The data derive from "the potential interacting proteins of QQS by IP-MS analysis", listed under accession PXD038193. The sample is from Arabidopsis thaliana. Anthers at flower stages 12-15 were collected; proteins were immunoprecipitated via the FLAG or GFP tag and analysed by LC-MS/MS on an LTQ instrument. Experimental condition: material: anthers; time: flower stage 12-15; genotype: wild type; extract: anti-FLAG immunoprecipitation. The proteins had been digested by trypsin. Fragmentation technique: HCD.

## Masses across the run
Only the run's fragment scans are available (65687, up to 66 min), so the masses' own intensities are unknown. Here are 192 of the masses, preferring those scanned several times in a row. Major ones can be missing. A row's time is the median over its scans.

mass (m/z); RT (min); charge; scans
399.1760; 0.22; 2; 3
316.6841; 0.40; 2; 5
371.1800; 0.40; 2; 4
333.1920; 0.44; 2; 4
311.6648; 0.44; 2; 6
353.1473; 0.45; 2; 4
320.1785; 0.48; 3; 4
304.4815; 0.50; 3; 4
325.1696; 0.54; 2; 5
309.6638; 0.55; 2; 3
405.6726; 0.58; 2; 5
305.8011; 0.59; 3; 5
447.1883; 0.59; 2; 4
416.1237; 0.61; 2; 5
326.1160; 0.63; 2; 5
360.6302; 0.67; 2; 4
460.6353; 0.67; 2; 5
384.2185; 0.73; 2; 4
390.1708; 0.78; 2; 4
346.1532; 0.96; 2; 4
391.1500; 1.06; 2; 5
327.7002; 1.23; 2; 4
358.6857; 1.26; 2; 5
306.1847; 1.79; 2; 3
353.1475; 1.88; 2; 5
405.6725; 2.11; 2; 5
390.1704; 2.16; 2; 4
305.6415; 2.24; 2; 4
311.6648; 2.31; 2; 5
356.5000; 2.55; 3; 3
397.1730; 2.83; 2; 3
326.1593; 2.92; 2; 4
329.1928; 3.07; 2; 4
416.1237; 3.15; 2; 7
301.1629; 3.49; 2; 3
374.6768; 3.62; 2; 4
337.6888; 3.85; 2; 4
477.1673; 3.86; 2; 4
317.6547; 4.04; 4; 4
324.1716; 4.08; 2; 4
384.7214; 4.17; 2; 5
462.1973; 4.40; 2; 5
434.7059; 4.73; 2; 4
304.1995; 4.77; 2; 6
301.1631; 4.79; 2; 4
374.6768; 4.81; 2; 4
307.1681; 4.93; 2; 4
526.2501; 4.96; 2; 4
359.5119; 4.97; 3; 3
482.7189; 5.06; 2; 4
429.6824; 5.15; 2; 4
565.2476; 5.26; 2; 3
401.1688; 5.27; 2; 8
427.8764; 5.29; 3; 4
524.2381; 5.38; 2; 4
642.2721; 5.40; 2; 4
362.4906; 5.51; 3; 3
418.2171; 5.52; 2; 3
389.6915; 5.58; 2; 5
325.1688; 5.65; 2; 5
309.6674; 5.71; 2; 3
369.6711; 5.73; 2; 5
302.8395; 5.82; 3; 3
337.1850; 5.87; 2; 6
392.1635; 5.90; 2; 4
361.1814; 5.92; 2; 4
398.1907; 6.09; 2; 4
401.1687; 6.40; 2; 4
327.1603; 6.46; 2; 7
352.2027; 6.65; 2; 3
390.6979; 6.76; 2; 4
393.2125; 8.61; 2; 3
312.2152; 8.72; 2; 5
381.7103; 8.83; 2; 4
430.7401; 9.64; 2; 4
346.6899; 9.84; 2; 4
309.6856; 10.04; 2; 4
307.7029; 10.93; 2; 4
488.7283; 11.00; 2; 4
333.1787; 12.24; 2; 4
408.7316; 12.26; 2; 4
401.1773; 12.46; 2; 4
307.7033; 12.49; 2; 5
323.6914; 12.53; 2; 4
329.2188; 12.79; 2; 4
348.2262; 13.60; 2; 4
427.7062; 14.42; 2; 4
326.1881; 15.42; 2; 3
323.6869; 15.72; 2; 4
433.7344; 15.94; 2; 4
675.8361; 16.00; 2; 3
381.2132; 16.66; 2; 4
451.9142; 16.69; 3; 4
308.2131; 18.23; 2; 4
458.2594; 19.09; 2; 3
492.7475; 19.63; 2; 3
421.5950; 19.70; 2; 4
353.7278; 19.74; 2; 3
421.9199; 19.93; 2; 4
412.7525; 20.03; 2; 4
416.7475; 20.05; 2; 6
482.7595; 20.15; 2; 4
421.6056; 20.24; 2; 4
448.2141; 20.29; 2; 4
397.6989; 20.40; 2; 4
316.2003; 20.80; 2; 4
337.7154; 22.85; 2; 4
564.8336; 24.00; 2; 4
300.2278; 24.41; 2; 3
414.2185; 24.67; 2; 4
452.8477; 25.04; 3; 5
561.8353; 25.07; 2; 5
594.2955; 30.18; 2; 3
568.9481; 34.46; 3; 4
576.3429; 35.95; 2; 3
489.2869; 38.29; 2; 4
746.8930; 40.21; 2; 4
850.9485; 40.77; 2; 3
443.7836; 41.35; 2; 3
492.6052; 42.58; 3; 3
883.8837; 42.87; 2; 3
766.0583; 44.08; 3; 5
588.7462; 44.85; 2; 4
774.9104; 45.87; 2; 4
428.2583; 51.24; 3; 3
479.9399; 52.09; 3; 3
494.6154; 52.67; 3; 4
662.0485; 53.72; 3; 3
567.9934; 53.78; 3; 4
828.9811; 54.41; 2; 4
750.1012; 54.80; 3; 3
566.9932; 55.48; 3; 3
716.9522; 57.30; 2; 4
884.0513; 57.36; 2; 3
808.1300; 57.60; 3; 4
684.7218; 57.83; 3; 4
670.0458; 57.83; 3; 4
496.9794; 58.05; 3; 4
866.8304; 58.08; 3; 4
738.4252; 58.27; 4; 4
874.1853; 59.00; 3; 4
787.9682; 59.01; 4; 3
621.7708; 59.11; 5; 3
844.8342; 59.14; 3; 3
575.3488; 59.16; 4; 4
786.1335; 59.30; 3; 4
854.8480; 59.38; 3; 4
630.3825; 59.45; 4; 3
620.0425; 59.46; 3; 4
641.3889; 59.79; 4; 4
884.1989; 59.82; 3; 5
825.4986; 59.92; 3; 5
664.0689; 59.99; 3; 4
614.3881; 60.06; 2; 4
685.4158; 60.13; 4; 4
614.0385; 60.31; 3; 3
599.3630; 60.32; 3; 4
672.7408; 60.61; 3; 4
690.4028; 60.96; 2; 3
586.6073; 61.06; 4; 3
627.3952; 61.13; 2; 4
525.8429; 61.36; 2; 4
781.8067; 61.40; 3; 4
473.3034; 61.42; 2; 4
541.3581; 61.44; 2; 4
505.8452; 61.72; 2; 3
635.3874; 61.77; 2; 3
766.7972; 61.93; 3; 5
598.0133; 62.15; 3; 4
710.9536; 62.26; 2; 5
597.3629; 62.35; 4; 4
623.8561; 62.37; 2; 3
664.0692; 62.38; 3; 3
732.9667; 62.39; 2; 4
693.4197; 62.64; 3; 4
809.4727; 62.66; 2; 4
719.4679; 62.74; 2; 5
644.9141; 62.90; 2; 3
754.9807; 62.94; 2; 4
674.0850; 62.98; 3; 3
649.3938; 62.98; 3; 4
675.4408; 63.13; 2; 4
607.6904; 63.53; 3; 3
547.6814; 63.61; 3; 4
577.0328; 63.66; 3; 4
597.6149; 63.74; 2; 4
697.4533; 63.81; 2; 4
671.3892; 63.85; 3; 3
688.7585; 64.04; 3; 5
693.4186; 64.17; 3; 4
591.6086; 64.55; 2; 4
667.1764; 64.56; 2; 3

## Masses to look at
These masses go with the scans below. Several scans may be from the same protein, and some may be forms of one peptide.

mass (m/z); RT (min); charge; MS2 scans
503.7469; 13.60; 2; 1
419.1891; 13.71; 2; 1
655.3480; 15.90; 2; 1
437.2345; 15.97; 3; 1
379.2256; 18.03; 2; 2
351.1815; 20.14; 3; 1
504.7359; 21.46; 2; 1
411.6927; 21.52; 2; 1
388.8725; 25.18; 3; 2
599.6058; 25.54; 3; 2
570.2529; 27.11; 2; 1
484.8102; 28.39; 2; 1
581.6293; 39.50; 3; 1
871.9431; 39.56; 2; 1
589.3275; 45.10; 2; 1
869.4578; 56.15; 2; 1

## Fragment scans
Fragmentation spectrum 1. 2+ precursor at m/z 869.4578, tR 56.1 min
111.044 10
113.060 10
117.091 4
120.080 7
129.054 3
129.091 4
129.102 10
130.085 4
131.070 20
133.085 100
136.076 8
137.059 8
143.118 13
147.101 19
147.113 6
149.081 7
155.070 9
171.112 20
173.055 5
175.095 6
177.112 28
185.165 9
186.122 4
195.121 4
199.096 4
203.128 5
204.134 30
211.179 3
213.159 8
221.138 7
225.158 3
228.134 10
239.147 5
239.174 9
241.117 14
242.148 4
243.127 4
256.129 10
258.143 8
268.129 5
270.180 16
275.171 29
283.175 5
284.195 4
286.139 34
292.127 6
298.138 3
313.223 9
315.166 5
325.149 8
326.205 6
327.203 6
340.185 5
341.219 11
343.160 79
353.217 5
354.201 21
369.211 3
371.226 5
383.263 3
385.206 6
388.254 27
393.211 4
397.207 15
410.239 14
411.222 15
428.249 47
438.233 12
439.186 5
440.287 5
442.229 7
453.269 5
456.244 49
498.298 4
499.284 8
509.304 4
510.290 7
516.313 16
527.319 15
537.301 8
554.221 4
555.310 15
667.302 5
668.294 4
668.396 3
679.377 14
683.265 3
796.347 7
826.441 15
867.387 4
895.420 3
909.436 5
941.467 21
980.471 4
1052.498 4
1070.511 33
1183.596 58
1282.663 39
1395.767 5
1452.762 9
Candidate: DGLGLVLEDFYQLAGK, 0.99
Identified fragments: 147.113 y1+; 204.134 y2+; 275.171 y3+; 388.254 y4+; 516.313 y5+; 679.377 y6+; 826.441 y7+; 941.467 y8+; 1070.511 y9+; 1183.596 y10+; 1282.663 y11+; 1452.762 y13+; 173.055 b2+; 286.139 b3+; 343.160 b4+; 456.244 b5+; 555.310 b6+; 668.396 b7+; 129.102 y1-H2O+; 130.085 y1-NH3+; 186.122 y2-H2O+; 371.226 y4-NH3+; 499.284 y5-NH3+; 1052.498 y9-H2O+; 268.129 b3-H2O+; 325.149 b4-H2O+; 438.233 b5-H2O+; 537.301 b6-H2O+; 258.143 a3+; 315.166 a4+; 428.249 a5+; 527.319 a6+; 143.118 int. GL-CO; 171.112 int. GL; 185.165 int. LV-CO; 213.159 int. LV; 228.134 int. GLG; 242.148 int. QL; 270.180 int. GLV; 284.195 int. LGL; 292.127 int. YQ; 341.219 int. GLGL; 383.263 int. LGLV; 554.221 int. DFYQ; 120.080 imm(F); 136.076 imm(Y)

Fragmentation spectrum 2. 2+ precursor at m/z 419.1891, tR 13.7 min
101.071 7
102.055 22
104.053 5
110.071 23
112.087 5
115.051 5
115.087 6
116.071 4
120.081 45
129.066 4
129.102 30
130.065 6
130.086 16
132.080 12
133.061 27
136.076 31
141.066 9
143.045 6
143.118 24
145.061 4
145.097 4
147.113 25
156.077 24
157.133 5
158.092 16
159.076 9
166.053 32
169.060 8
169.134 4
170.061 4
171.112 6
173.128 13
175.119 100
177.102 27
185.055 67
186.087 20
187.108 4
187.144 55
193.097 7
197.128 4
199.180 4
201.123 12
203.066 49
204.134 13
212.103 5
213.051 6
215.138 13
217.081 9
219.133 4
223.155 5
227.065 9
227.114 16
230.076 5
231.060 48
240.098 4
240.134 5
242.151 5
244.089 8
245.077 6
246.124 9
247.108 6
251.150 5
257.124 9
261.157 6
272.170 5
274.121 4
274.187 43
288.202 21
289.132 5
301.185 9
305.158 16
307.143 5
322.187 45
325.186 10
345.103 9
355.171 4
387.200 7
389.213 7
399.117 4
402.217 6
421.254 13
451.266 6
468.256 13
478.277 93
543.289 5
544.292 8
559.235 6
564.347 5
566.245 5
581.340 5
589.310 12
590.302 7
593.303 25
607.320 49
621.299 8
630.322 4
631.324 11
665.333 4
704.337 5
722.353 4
Candidate: DDEGVFR, 0.98
Identified fragments: 175.119 y1+; 322.187 y2+; 421.254 y3+; 478.277 y4+; 607.320 y5+; 722.353 y6+; 231.060 b2+; 158.092 y1-NH3+; 305.158 y2-NH3+; 589.310 y5-H2O+; 704.337 y6-H2O+; 213.051 b2-H2O+; 399.117 b4-H2O+; 203.066 a2+; 102.055 imm(E); 112.087 imm(R-NH3); 120.081 imm(F)

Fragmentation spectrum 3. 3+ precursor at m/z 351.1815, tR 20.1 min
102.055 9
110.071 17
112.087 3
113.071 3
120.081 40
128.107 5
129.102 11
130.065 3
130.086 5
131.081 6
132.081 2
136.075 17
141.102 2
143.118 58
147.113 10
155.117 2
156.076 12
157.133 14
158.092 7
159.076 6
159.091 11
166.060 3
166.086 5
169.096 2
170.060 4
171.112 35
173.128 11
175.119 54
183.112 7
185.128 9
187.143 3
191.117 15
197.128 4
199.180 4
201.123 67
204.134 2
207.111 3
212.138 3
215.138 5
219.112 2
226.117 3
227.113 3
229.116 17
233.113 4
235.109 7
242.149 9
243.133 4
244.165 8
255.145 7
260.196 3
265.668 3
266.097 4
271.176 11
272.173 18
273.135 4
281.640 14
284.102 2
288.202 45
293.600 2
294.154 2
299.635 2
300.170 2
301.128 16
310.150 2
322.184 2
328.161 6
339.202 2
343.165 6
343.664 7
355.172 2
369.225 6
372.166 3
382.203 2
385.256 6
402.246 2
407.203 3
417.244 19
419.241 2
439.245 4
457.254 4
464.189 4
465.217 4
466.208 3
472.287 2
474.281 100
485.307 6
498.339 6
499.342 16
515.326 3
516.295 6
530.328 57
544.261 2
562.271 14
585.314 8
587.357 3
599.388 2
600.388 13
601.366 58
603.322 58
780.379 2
Candidate: TGLAFPHTAH, 0.90
Identified fragments: 156.076 y1+; 227.113 y2+; 328.161 y3+; 465.217 y4+; 233.113 y4++; 562.271 y5+; 281.640 y5++; 355.172 y6++; 780.379 y7+; 159.076 b2+; 310.150 y3-H2O+; 544.261 y5-H2O+; 131.081 a2+; 244.165 a3+; 110.071 imm(H); 120.081 imm(F)

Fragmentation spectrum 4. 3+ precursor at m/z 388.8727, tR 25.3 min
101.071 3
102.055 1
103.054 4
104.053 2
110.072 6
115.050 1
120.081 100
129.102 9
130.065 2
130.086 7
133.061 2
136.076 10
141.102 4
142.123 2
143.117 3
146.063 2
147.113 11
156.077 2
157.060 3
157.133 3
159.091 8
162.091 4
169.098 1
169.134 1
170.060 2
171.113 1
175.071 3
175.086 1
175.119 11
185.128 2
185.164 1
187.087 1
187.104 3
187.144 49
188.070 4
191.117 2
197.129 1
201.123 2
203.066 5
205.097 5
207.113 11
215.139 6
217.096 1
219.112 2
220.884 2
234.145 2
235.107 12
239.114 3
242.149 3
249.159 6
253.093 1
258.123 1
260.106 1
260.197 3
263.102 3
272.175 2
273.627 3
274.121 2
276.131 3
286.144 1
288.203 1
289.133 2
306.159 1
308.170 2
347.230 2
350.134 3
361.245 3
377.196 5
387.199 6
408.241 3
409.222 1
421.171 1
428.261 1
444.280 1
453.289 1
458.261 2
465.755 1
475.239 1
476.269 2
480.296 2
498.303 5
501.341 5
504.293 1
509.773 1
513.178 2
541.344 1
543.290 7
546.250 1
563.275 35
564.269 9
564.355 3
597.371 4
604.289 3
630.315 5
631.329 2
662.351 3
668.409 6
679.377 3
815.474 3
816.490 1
Candidate: FSDFAVHTIK, 0.99
Identified fragments: 147.113 y1+; 260.197 y2+; 361.245 y3+; 498.303 y4+; 597.371 y5+; 668.409 y6+; 815.474 y7+; 408.241 y7++; 465.755 y8++; 235.107 b2+; 350.134 b3+; 129.102 y1-H2O+; 130.086 y1-NH3+; 480.296 y4-H2O+; 217.096 b2-H2O+; 207.113 a2+; 308.170 int. AVH; 409.222 int. AVHT; 421.171 int. SDFA; 110.072 imm(H); 120.081 imm(F)

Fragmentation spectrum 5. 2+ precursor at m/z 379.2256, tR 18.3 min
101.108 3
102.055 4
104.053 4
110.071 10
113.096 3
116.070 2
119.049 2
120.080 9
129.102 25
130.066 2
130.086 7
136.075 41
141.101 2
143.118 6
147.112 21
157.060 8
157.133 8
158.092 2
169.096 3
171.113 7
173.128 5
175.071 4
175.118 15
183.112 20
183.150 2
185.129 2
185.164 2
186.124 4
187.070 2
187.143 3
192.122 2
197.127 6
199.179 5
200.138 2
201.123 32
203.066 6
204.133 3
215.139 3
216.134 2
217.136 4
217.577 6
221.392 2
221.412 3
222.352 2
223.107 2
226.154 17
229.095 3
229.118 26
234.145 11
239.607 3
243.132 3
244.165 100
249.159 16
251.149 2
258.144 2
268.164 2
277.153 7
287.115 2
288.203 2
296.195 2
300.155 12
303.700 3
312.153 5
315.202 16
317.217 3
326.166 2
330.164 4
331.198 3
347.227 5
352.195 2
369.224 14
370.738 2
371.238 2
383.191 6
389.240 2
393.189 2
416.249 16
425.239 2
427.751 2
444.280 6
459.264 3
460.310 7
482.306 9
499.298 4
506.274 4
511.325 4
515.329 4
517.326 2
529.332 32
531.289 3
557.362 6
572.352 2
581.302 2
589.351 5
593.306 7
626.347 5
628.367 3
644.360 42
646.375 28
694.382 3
Candidate: LDLTAPK, 0.98
Identified fragments: 147.112 y1+; 244.165 y2+; 315.202 y3+; 416.249 y4+; 529.332 y5+; 644.360 y6+; 229.118 b2+; 129.102 y1-H2O+; 130.086 y1-NH3+; 226.154 y2-H2O+; 511.325 y5-H2O+; 626.347 y6-H2O+; 425.239 b4-H2O+; 201.123 a2+; 312.153 int. DLT-H2O; 330.164 int. DLT; 101.108 imm(K)

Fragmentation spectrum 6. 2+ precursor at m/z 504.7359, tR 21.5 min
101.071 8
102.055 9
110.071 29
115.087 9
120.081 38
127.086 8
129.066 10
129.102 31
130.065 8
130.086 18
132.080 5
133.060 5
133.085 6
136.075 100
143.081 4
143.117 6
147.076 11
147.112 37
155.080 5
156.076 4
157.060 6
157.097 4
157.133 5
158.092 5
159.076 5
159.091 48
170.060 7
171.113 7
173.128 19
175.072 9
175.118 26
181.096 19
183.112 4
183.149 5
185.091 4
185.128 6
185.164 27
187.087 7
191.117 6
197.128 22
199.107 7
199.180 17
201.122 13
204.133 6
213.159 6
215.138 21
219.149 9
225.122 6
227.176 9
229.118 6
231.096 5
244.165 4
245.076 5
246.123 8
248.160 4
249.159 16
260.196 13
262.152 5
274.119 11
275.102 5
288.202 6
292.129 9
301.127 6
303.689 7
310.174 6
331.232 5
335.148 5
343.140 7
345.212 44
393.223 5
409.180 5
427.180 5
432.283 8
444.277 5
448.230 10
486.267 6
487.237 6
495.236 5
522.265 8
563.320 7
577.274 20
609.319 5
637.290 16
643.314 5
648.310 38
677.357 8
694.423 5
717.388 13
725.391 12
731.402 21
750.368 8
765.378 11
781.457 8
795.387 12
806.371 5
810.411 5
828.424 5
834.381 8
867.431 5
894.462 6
Candidate: SSWAEIC[Carbamidomethyl]R, 0.90
Identified fragments: 175.118 y1+; 335.148 y2+; 448.230 y3+; 577.274 y4+; 648.310 y5+; 834.381 y6+; 175.072 b2+; 158.092 y1-NH3+; 409.180 y6-NH3++; 157.060 b2-H2O+; 343.140 b3-H2O+; 147.076 a2+; 102.055 imm(E); 159.091 imm(W)

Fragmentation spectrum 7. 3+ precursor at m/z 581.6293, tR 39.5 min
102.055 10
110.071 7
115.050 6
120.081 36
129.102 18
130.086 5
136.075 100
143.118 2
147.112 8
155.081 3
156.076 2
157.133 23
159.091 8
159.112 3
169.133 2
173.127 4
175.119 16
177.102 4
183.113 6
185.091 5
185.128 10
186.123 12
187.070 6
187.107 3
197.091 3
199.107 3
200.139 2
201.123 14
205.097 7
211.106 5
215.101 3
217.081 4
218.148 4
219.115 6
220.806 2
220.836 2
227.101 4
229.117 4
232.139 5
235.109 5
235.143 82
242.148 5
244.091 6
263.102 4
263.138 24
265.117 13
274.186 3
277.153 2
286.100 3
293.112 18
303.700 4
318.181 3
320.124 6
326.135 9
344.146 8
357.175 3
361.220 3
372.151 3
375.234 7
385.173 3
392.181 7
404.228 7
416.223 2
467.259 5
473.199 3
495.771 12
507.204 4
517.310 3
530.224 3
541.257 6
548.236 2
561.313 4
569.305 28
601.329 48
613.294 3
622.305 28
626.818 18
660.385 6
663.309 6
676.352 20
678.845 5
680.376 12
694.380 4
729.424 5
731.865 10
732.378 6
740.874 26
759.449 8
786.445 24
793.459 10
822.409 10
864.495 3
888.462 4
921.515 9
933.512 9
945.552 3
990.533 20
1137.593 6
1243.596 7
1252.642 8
Candidate: VYEVDFGFGKPETVR, 0.99
Identified fragments: 175.119 y1+; 274.186 y2+; 375.234 y3+; 601.329 y5+; 729.424 y6+; 786.445 y7+; 933.512 y8+; 467.259 y8++; 990.533 y9+; 495.771 y9++; 1137.593 y10+; 569.305 y10++; 626.818 y11++; 676.352 y12++; 740.874 y13++; 822.409 y14++; 263.138 b2+; 392.181 b3+; 731.865 y13-H2O++; 235.143 a2+; 173.127 int. TV-CO; 177.102 int. FG-CO; 183.113 int. TV-H2O; 186.123 int. GK; 187.107 int. VD-CO; 199.107 int. PE-CO; 201.123 int. TV; 205.097 int. FG; 211.106 int. EV-H2O; 215.101 int. VD; 227.101 int. PE; 229.117 int. EV; 235.109 int. DF-CO; 263.102 int. DF; 265.117 int. YE-CO; 293.112 int. YE; 320.124 int. DFG; 326.135 int. EVD-H2O; 344.146 int. EVD; 507.204 int. YEVD; 102.055 imm(E); 120.081 imm(F); 136.075 imm(Y)

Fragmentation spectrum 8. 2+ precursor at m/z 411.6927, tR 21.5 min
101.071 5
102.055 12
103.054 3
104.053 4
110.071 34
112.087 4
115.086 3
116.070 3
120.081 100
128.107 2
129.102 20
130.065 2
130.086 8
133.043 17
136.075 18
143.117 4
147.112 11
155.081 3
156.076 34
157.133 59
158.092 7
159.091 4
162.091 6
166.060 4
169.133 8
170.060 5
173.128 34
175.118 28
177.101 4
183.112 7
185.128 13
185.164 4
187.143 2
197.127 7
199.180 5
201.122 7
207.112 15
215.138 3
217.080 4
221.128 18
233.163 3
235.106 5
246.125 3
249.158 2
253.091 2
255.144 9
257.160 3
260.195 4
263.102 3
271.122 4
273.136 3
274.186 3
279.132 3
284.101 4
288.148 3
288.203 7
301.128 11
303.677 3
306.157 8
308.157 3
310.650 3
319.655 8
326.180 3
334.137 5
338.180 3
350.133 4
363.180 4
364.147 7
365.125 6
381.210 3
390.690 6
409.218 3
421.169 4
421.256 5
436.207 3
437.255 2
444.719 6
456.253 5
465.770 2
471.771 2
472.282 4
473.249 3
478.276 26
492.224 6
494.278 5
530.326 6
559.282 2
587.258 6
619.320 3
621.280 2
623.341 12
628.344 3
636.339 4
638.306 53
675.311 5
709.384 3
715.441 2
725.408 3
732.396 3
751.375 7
Against scan 4, this peptide measures about 342.23 Da lighter. Shared peaks include scan 4's b2+ and b3+. Shifted by that mass: that scan's y4+ to 156.076 (y1+ here), y5+ to 255.144 (y2+ here), y6+ to 326.180 (y3+ here), y7+ to 473.249 (y4+ here).
Candidate: FSDFAVH, 0.70; or anything else, 0.30
Identified fragments: 156.076 y1+; 255.144 y2+; 326.180 y3+; 473.249 y4+; 675.311 y6+; 235.106 b2+; 350.133 b3+; 207.112 a2+; 334.137 int. DFA; 421.169 int. SDFA; 110.071 imm(H); 120.081 imm(F)

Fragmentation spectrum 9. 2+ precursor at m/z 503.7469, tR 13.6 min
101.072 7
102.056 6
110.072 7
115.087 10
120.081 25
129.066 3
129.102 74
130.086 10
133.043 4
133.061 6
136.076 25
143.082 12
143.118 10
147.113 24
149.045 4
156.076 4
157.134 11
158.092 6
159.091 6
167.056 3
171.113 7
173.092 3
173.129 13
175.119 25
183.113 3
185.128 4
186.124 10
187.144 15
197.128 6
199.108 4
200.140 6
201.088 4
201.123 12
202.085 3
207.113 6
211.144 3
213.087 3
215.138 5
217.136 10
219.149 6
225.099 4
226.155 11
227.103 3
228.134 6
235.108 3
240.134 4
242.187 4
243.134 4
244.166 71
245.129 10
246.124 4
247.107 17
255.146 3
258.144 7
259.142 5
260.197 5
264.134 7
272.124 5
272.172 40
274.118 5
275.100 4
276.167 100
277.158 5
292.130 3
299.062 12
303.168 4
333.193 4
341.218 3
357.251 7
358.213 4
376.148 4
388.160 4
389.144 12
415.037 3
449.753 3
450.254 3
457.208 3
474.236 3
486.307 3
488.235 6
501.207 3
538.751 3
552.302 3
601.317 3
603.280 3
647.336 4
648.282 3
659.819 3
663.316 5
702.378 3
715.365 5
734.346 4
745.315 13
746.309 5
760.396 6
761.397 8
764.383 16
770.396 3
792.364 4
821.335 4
Candidate: QYNIEDPK, 0.98
Identified fragments: 147.113 y1+; 244.166 y2+; 488.235 y4+; 601.317 y5+; 715.365 y6+; 292.130 b2+; 129.102 y1-H2O+; 130.086 y1-NH3+; 226.155 y2-H2O+; 274.118 b2-H2O+; 275.100 b2-NH3+; 388.160 b3-H2O+; 389.144 b3-NH3+; 745.315 b6-H2O+; 101.072 a1+; 264.134 a2+; 102.056 imm(E); 136.076 imm(Y)

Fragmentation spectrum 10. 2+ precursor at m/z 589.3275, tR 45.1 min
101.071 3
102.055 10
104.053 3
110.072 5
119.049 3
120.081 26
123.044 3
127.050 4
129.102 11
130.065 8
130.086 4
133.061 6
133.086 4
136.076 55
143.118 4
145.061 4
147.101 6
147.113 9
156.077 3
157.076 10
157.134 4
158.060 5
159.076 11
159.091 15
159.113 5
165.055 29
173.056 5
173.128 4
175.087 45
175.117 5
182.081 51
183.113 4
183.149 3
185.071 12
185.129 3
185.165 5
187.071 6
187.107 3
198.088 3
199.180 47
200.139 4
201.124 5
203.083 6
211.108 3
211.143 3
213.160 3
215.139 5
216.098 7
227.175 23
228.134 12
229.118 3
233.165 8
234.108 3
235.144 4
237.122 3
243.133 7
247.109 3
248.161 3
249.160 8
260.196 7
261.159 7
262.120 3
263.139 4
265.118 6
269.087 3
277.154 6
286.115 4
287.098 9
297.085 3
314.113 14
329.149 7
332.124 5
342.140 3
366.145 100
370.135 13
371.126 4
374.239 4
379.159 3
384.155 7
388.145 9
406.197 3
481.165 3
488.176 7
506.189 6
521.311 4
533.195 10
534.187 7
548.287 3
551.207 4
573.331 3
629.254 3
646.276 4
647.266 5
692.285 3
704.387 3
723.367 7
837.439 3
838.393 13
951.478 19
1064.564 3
Candidate: LLLDSDFNIK, 0.98
Identified fragments: 147.113 y1+; 260.196 y2+; 374.239 y3+; 521.311 y4+; 723.367 y6+; 838.393 y7+; 951.478 y8+; 1064.564 y9+; 227.175 b2+; 129.102 y1-H2O+; 130.086 y1-NH3+; 199.180 a2+; 120.081 imm(F)

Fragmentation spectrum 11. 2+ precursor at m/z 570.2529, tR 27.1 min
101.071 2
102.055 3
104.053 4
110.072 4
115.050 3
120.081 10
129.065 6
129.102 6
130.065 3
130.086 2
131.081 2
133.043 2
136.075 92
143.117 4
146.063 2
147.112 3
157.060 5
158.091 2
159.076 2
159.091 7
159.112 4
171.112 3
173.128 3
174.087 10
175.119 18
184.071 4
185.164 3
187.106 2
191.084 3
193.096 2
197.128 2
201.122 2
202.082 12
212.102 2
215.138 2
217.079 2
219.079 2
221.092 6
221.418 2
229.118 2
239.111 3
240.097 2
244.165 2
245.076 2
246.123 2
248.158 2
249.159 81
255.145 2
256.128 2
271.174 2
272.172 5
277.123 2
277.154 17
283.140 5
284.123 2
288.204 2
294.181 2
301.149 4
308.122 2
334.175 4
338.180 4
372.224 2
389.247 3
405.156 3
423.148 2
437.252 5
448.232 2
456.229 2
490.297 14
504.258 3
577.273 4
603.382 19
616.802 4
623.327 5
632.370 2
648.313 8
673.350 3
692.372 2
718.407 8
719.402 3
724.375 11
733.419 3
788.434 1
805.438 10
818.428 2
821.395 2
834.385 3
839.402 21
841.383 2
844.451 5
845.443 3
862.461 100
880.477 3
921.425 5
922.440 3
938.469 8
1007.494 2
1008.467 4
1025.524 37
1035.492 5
Against scan 6, the neutral mass is about 131.03 Da heavier. The peaks in common include that scan's y1+, y3+, y4+, y5+ and y6+.
Candidate: MSSWAEIC[Carbamidomethyl]R, 0.90
Identified fragments: 175.119 y1+; 448.232 y3+; 577.273 y4+; 648.313 y5+; 834.385 y6+; 921.425 y7+; 1008.467 y8+; 219.079 b2+; 158.091 y1-NH3+; 191.084 a2+; 102.055 imm(E); 104.053 imm(M); 133.043 imm(C(cam)); 159.091 imm(W)

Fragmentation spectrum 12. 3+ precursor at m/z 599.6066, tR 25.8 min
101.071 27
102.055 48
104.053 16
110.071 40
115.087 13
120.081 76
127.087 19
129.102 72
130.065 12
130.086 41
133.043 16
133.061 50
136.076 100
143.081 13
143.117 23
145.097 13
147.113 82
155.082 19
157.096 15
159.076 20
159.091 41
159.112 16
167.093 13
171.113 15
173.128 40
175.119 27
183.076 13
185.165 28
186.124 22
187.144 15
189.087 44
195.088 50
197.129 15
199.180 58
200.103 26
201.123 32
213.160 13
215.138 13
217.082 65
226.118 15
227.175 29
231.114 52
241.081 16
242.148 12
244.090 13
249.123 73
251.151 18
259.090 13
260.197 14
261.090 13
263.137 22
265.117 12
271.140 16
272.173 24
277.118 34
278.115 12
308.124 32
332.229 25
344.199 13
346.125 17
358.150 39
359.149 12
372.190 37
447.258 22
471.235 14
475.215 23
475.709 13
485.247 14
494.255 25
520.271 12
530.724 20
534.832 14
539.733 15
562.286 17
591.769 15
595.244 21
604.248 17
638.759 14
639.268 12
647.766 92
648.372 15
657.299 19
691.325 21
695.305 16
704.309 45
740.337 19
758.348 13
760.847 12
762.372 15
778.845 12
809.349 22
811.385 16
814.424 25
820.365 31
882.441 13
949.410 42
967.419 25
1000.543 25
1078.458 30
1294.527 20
Candidate: EFLLSEEEEEDDGKK, 0.99
Identified fragments: 147.113 y1+; 332.229 y3+; 447.258 y4+; 562.286 y5+; 691.325 y6+; 820.365 y7+; 949.410 y8+; 475.215 y8++; 1078.458 y9+; 539.733 y9++; 604.248 y10++; 1294.527 y11+; 647.766 y11++; 704.309 y12++; 760.847 y13++; 277.118 b2+; 129.102 y1-H2O+; 130.086 y1-NH3+; 530.724 y9-H2O++; 595.244 y10-H2O++; 638.759 y11-H2O++; 695.305 y12-H2O++; 372.190 b3-H2O+; 102.055 a1+; 249.123 a2+; 346.125 int. SEE; 120.081 imm(F)

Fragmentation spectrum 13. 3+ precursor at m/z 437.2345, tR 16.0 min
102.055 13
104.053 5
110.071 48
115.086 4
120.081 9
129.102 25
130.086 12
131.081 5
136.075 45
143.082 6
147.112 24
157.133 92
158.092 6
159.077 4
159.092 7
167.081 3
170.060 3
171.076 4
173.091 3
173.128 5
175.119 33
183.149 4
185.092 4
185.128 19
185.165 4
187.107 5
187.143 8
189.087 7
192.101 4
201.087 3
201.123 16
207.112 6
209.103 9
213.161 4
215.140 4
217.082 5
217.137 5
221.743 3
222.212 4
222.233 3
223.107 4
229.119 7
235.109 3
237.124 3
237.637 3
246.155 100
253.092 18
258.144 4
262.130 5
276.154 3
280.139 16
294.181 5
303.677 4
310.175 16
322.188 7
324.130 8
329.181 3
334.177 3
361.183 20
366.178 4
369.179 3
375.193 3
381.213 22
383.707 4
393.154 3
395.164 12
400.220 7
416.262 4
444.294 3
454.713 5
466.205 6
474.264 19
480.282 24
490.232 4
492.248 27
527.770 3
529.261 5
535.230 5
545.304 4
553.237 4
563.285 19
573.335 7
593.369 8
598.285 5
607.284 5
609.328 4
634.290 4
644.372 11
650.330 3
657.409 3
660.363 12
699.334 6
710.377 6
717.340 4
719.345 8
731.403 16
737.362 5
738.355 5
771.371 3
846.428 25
Candidate: AIAAHDASVIDAR, 0.99
Identified fragments: 175.119 y1+; 246.155 y2+; 361.183 y3+; 474.264 y4+; 237.637 y4++; 573.335 y5+; 660.363 y6+; 731.403 y7+; 846.428 y8+; 492.248 y9++; 527.770 y10++; 563.285 y11++; 185.128 b2+; 650.330 b7+; 737.362 b8+; 369.179 b8++; 158.092 y1-NH3+; 719.345 b8-H2O+; 157.133 a2+; 115.086 int. AA-CO; 131.081 int. AS-CO; 143.082 int. AA; 159.077 int. AS; 185.165 int. VI-CO; 187.107 int. SV; 201.123 int. ID-CO; 209.103 int. AH; 213.161 int. VI; 229.119 int. ID; 253.092 int. HD; 258.144 int. ASV; 280.139 int. AAH; 324.130 int. AHD; 395.164 int. AAHD; 110.071 imm(H)

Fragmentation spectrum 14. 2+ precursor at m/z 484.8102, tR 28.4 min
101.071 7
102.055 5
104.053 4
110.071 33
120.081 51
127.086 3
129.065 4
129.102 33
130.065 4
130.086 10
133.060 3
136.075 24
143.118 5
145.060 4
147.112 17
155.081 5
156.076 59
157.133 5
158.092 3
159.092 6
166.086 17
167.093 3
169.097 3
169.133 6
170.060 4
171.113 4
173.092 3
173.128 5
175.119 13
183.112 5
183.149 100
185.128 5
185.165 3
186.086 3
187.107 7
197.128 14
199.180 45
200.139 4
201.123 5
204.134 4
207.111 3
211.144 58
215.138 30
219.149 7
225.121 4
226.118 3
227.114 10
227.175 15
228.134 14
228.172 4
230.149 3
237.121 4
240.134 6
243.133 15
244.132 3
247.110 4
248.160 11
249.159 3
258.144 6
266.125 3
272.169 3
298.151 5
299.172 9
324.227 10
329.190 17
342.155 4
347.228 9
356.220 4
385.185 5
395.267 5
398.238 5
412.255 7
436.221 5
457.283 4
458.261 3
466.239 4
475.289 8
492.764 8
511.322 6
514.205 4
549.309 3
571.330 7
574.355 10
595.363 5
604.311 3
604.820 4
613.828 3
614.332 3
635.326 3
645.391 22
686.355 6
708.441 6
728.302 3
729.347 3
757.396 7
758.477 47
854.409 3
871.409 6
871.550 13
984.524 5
Candidate: PLLAVQVTK, 0.99
Identified fragments: 147.112 y1+; 248.160 y2+; 347.228 y3+; 475.289 y4+; 574.355 y5+; 645.391 y6+; 758.477 y7+; 211.144 b2+; 324.227 b3+; 395.267 b4+; 129.102 y1-H2O+; 130.086 y1-NH3+; 230.149 y2-H2O+; 458.261 y4-NH3+; 183.149 a2+; 299.172 int. AVQ; 398.238 int. AVQV; 412.255 int. LAVQ; 101.071 imm(Q)

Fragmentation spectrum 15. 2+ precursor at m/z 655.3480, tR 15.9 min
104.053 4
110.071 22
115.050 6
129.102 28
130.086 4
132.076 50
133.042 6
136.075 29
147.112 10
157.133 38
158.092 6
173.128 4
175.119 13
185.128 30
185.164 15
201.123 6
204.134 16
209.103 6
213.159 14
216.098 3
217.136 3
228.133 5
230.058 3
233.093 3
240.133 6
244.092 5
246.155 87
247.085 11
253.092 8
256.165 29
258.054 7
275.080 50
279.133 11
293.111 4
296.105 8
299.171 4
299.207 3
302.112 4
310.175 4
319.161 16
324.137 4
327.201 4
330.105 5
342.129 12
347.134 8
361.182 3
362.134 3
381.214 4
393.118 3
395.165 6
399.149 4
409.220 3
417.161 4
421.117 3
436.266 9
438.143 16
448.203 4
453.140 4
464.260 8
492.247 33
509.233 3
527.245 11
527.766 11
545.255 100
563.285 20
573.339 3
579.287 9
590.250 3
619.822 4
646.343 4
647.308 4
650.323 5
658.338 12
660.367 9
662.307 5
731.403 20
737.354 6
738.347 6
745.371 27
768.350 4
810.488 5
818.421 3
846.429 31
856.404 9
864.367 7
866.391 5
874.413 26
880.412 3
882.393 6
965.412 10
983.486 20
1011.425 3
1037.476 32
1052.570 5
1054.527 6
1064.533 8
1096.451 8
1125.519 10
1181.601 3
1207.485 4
The same neutral mass as scan 13, in a different charge state and at about the same time. Shared peaks include that scan's y3+, y5+, y6+, y7+, y8+, y9++, y10++ and y11++.
Candidate: AIAAHDASVIDAR, 0.99
Identified fragments: 175.119 y1+; 246.155 y2+; 361.182 y3+; 573.339 y5+; 660.367 y6+; 731.403 y7+; 846.429 y8+; 983.486 y9+; 492.247 y9++; 1054.527 y10+; 527.766 y10++; 563.285 y11++; 619.822 y12++; 185.128 b2+; 256.165 b3+; 327.201 b4+; 464.260 b5+; 579.287 b6+; 650.323 b7+; 737.354 b8+; 1064.533 b11+; 158.092 y1-NH3+; 818.421 b9-H2O+; 157.133 a2+; 299.207 a4+; 436.266 a5+; 646.343 p-H2O++; 395.165 int. AAHD; 110.071 imm(H)
Apparently also in the isolation window: NC[Carbamidomethyl]YESLPEDGK (2+, m/z 656.28): 147.112 y1+; 204.134 y2+; 275.080 b2+; 319.161 y3+; 438.143 b3+; 448.203 y4+; 545.255 y5+; 658.338 y6+; 745.371 y7+; 874.413 y8+; 1037.476 y9+

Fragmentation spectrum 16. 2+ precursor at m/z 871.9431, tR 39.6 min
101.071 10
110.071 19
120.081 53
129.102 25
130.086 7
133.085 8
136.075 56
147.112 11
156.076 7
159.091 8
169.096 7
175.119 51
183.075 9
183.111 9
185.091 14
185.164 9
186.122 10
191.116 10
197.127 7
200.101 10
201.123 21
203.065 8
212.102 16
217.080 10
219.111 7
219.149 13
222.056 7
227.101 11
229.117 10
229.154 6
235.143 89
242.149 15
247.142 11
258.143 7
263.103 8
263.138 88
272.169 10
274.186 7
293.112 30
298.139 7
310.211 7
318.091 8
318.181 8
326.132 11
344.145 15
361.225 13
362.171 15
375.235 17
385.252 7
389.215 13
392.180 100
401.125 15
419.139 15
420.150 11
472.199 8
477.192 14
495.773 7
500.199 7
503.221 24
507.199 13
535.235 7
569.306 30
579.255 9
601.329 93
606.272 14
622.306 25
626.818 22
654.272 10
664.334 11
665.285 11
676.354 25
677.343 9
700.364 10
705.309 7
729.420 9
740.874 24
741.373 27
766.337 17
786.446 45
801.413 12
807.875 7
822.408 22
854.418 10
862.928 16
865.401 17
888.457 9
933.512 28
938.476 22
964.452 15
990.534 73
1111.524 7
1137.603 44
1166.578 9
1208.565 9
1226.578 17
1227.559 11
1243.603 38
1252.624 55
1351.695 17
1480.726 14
The same neutral mass as scan 7, at another charge and at about the same time. The peaks in common include that scan's y9+, y9++, y10+, y10++, y11++, y12++, y13++ and y14++.
Candidate: VYEVDFGFGKPETVR, 0.99
Identified fragments: 175.119 y1+; 274.186 y2+; 375.235 y3+; 601.329 y5+; 729.420 y6+; 786.446 y7+; 933.512 y8+; 990.534 y9+; 495.773 y9++; 1137.603 y10+; 569.306 y10++; 1252.624 y11+; 626.818 y11++; 1351.695 y12+; 676.354 y12++; 1480.726 y13+; 740.874 y13++; 822.408 y14++; 263.138 b2+; 392.180 b3+; 606.272 b5+; 235.143 a2+; 862.928 p-H2O++; 183.111 int. TV-H2O; 186.122 int. GK; 201.123 int. TV; 227.101 int. PE; 229.117 int. EV; 263.103 int. DF; 293.112 int. YE; 326.132 int. EVD-H2O; 344.145 int. EVD; 362.171 int. VDF; 120.081 imm(F); 136.075 imm(Y); 741.373 y13++ iso1

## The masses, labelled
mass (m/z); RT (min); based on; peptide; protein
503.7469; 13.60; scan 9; QYNIEDPK; SBP1 (or a close relative)
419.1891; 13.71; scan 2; DDEGVFR; DCR
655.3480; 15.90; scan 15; AIAAHDASVIDAR; DCR
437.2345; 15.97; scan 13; AIAAHDASVIDAR; DCR
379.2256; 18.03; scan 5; LDLTAPK; DCR
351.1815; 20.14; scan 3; TGLAFPHTAH; SBP1
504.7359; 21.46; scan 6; SSWAEIC[Carbamidomethyl]R; DCR
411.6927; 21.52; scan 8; FSDFAVH (uncertain); DCR, if the peptide is right
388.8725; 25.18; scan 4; FSDFAVHTIK; DCR
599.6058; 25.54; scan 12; EFLLSEEEEEDDGKK; DCR
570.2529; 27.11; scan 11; MSSWAEIC[Carbamidomethyl]R; DCR
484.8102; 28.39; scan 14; PLLAVQVTK; DCR
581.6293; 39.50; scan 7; VYEVDFGFGKPETVR; DCR
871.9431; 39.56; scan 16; VYEVDFGFGKPETVR; DCR
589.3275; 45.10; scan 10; LLLDSDFNIK; SBP1
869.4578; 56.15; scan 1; DGLGLVLEDFYQLAGK; DCR

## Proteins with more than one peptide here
- Scans 1, 2, 4, 5, 6, 7, 11, 12, 13, 14, 15 and 16: 10 peptides of BAHD acyltransferase DCR (DCR, Q9FF86). These scans cover residues 67-82, 86-92, 147-155, 180-188, 211-217, 245-254, 347-359, 390-404 and 446-460 of its 484 residues. Scan 8 may belong here too.
- Scans 3, 9 and 10: 3 peptides of Selenium-binding protein 1 (SBP1, O23264). These scans cover residues 148-157, 182-191 and 352-359 of its 490 residues. 1 of the peptides could also come from a close relative.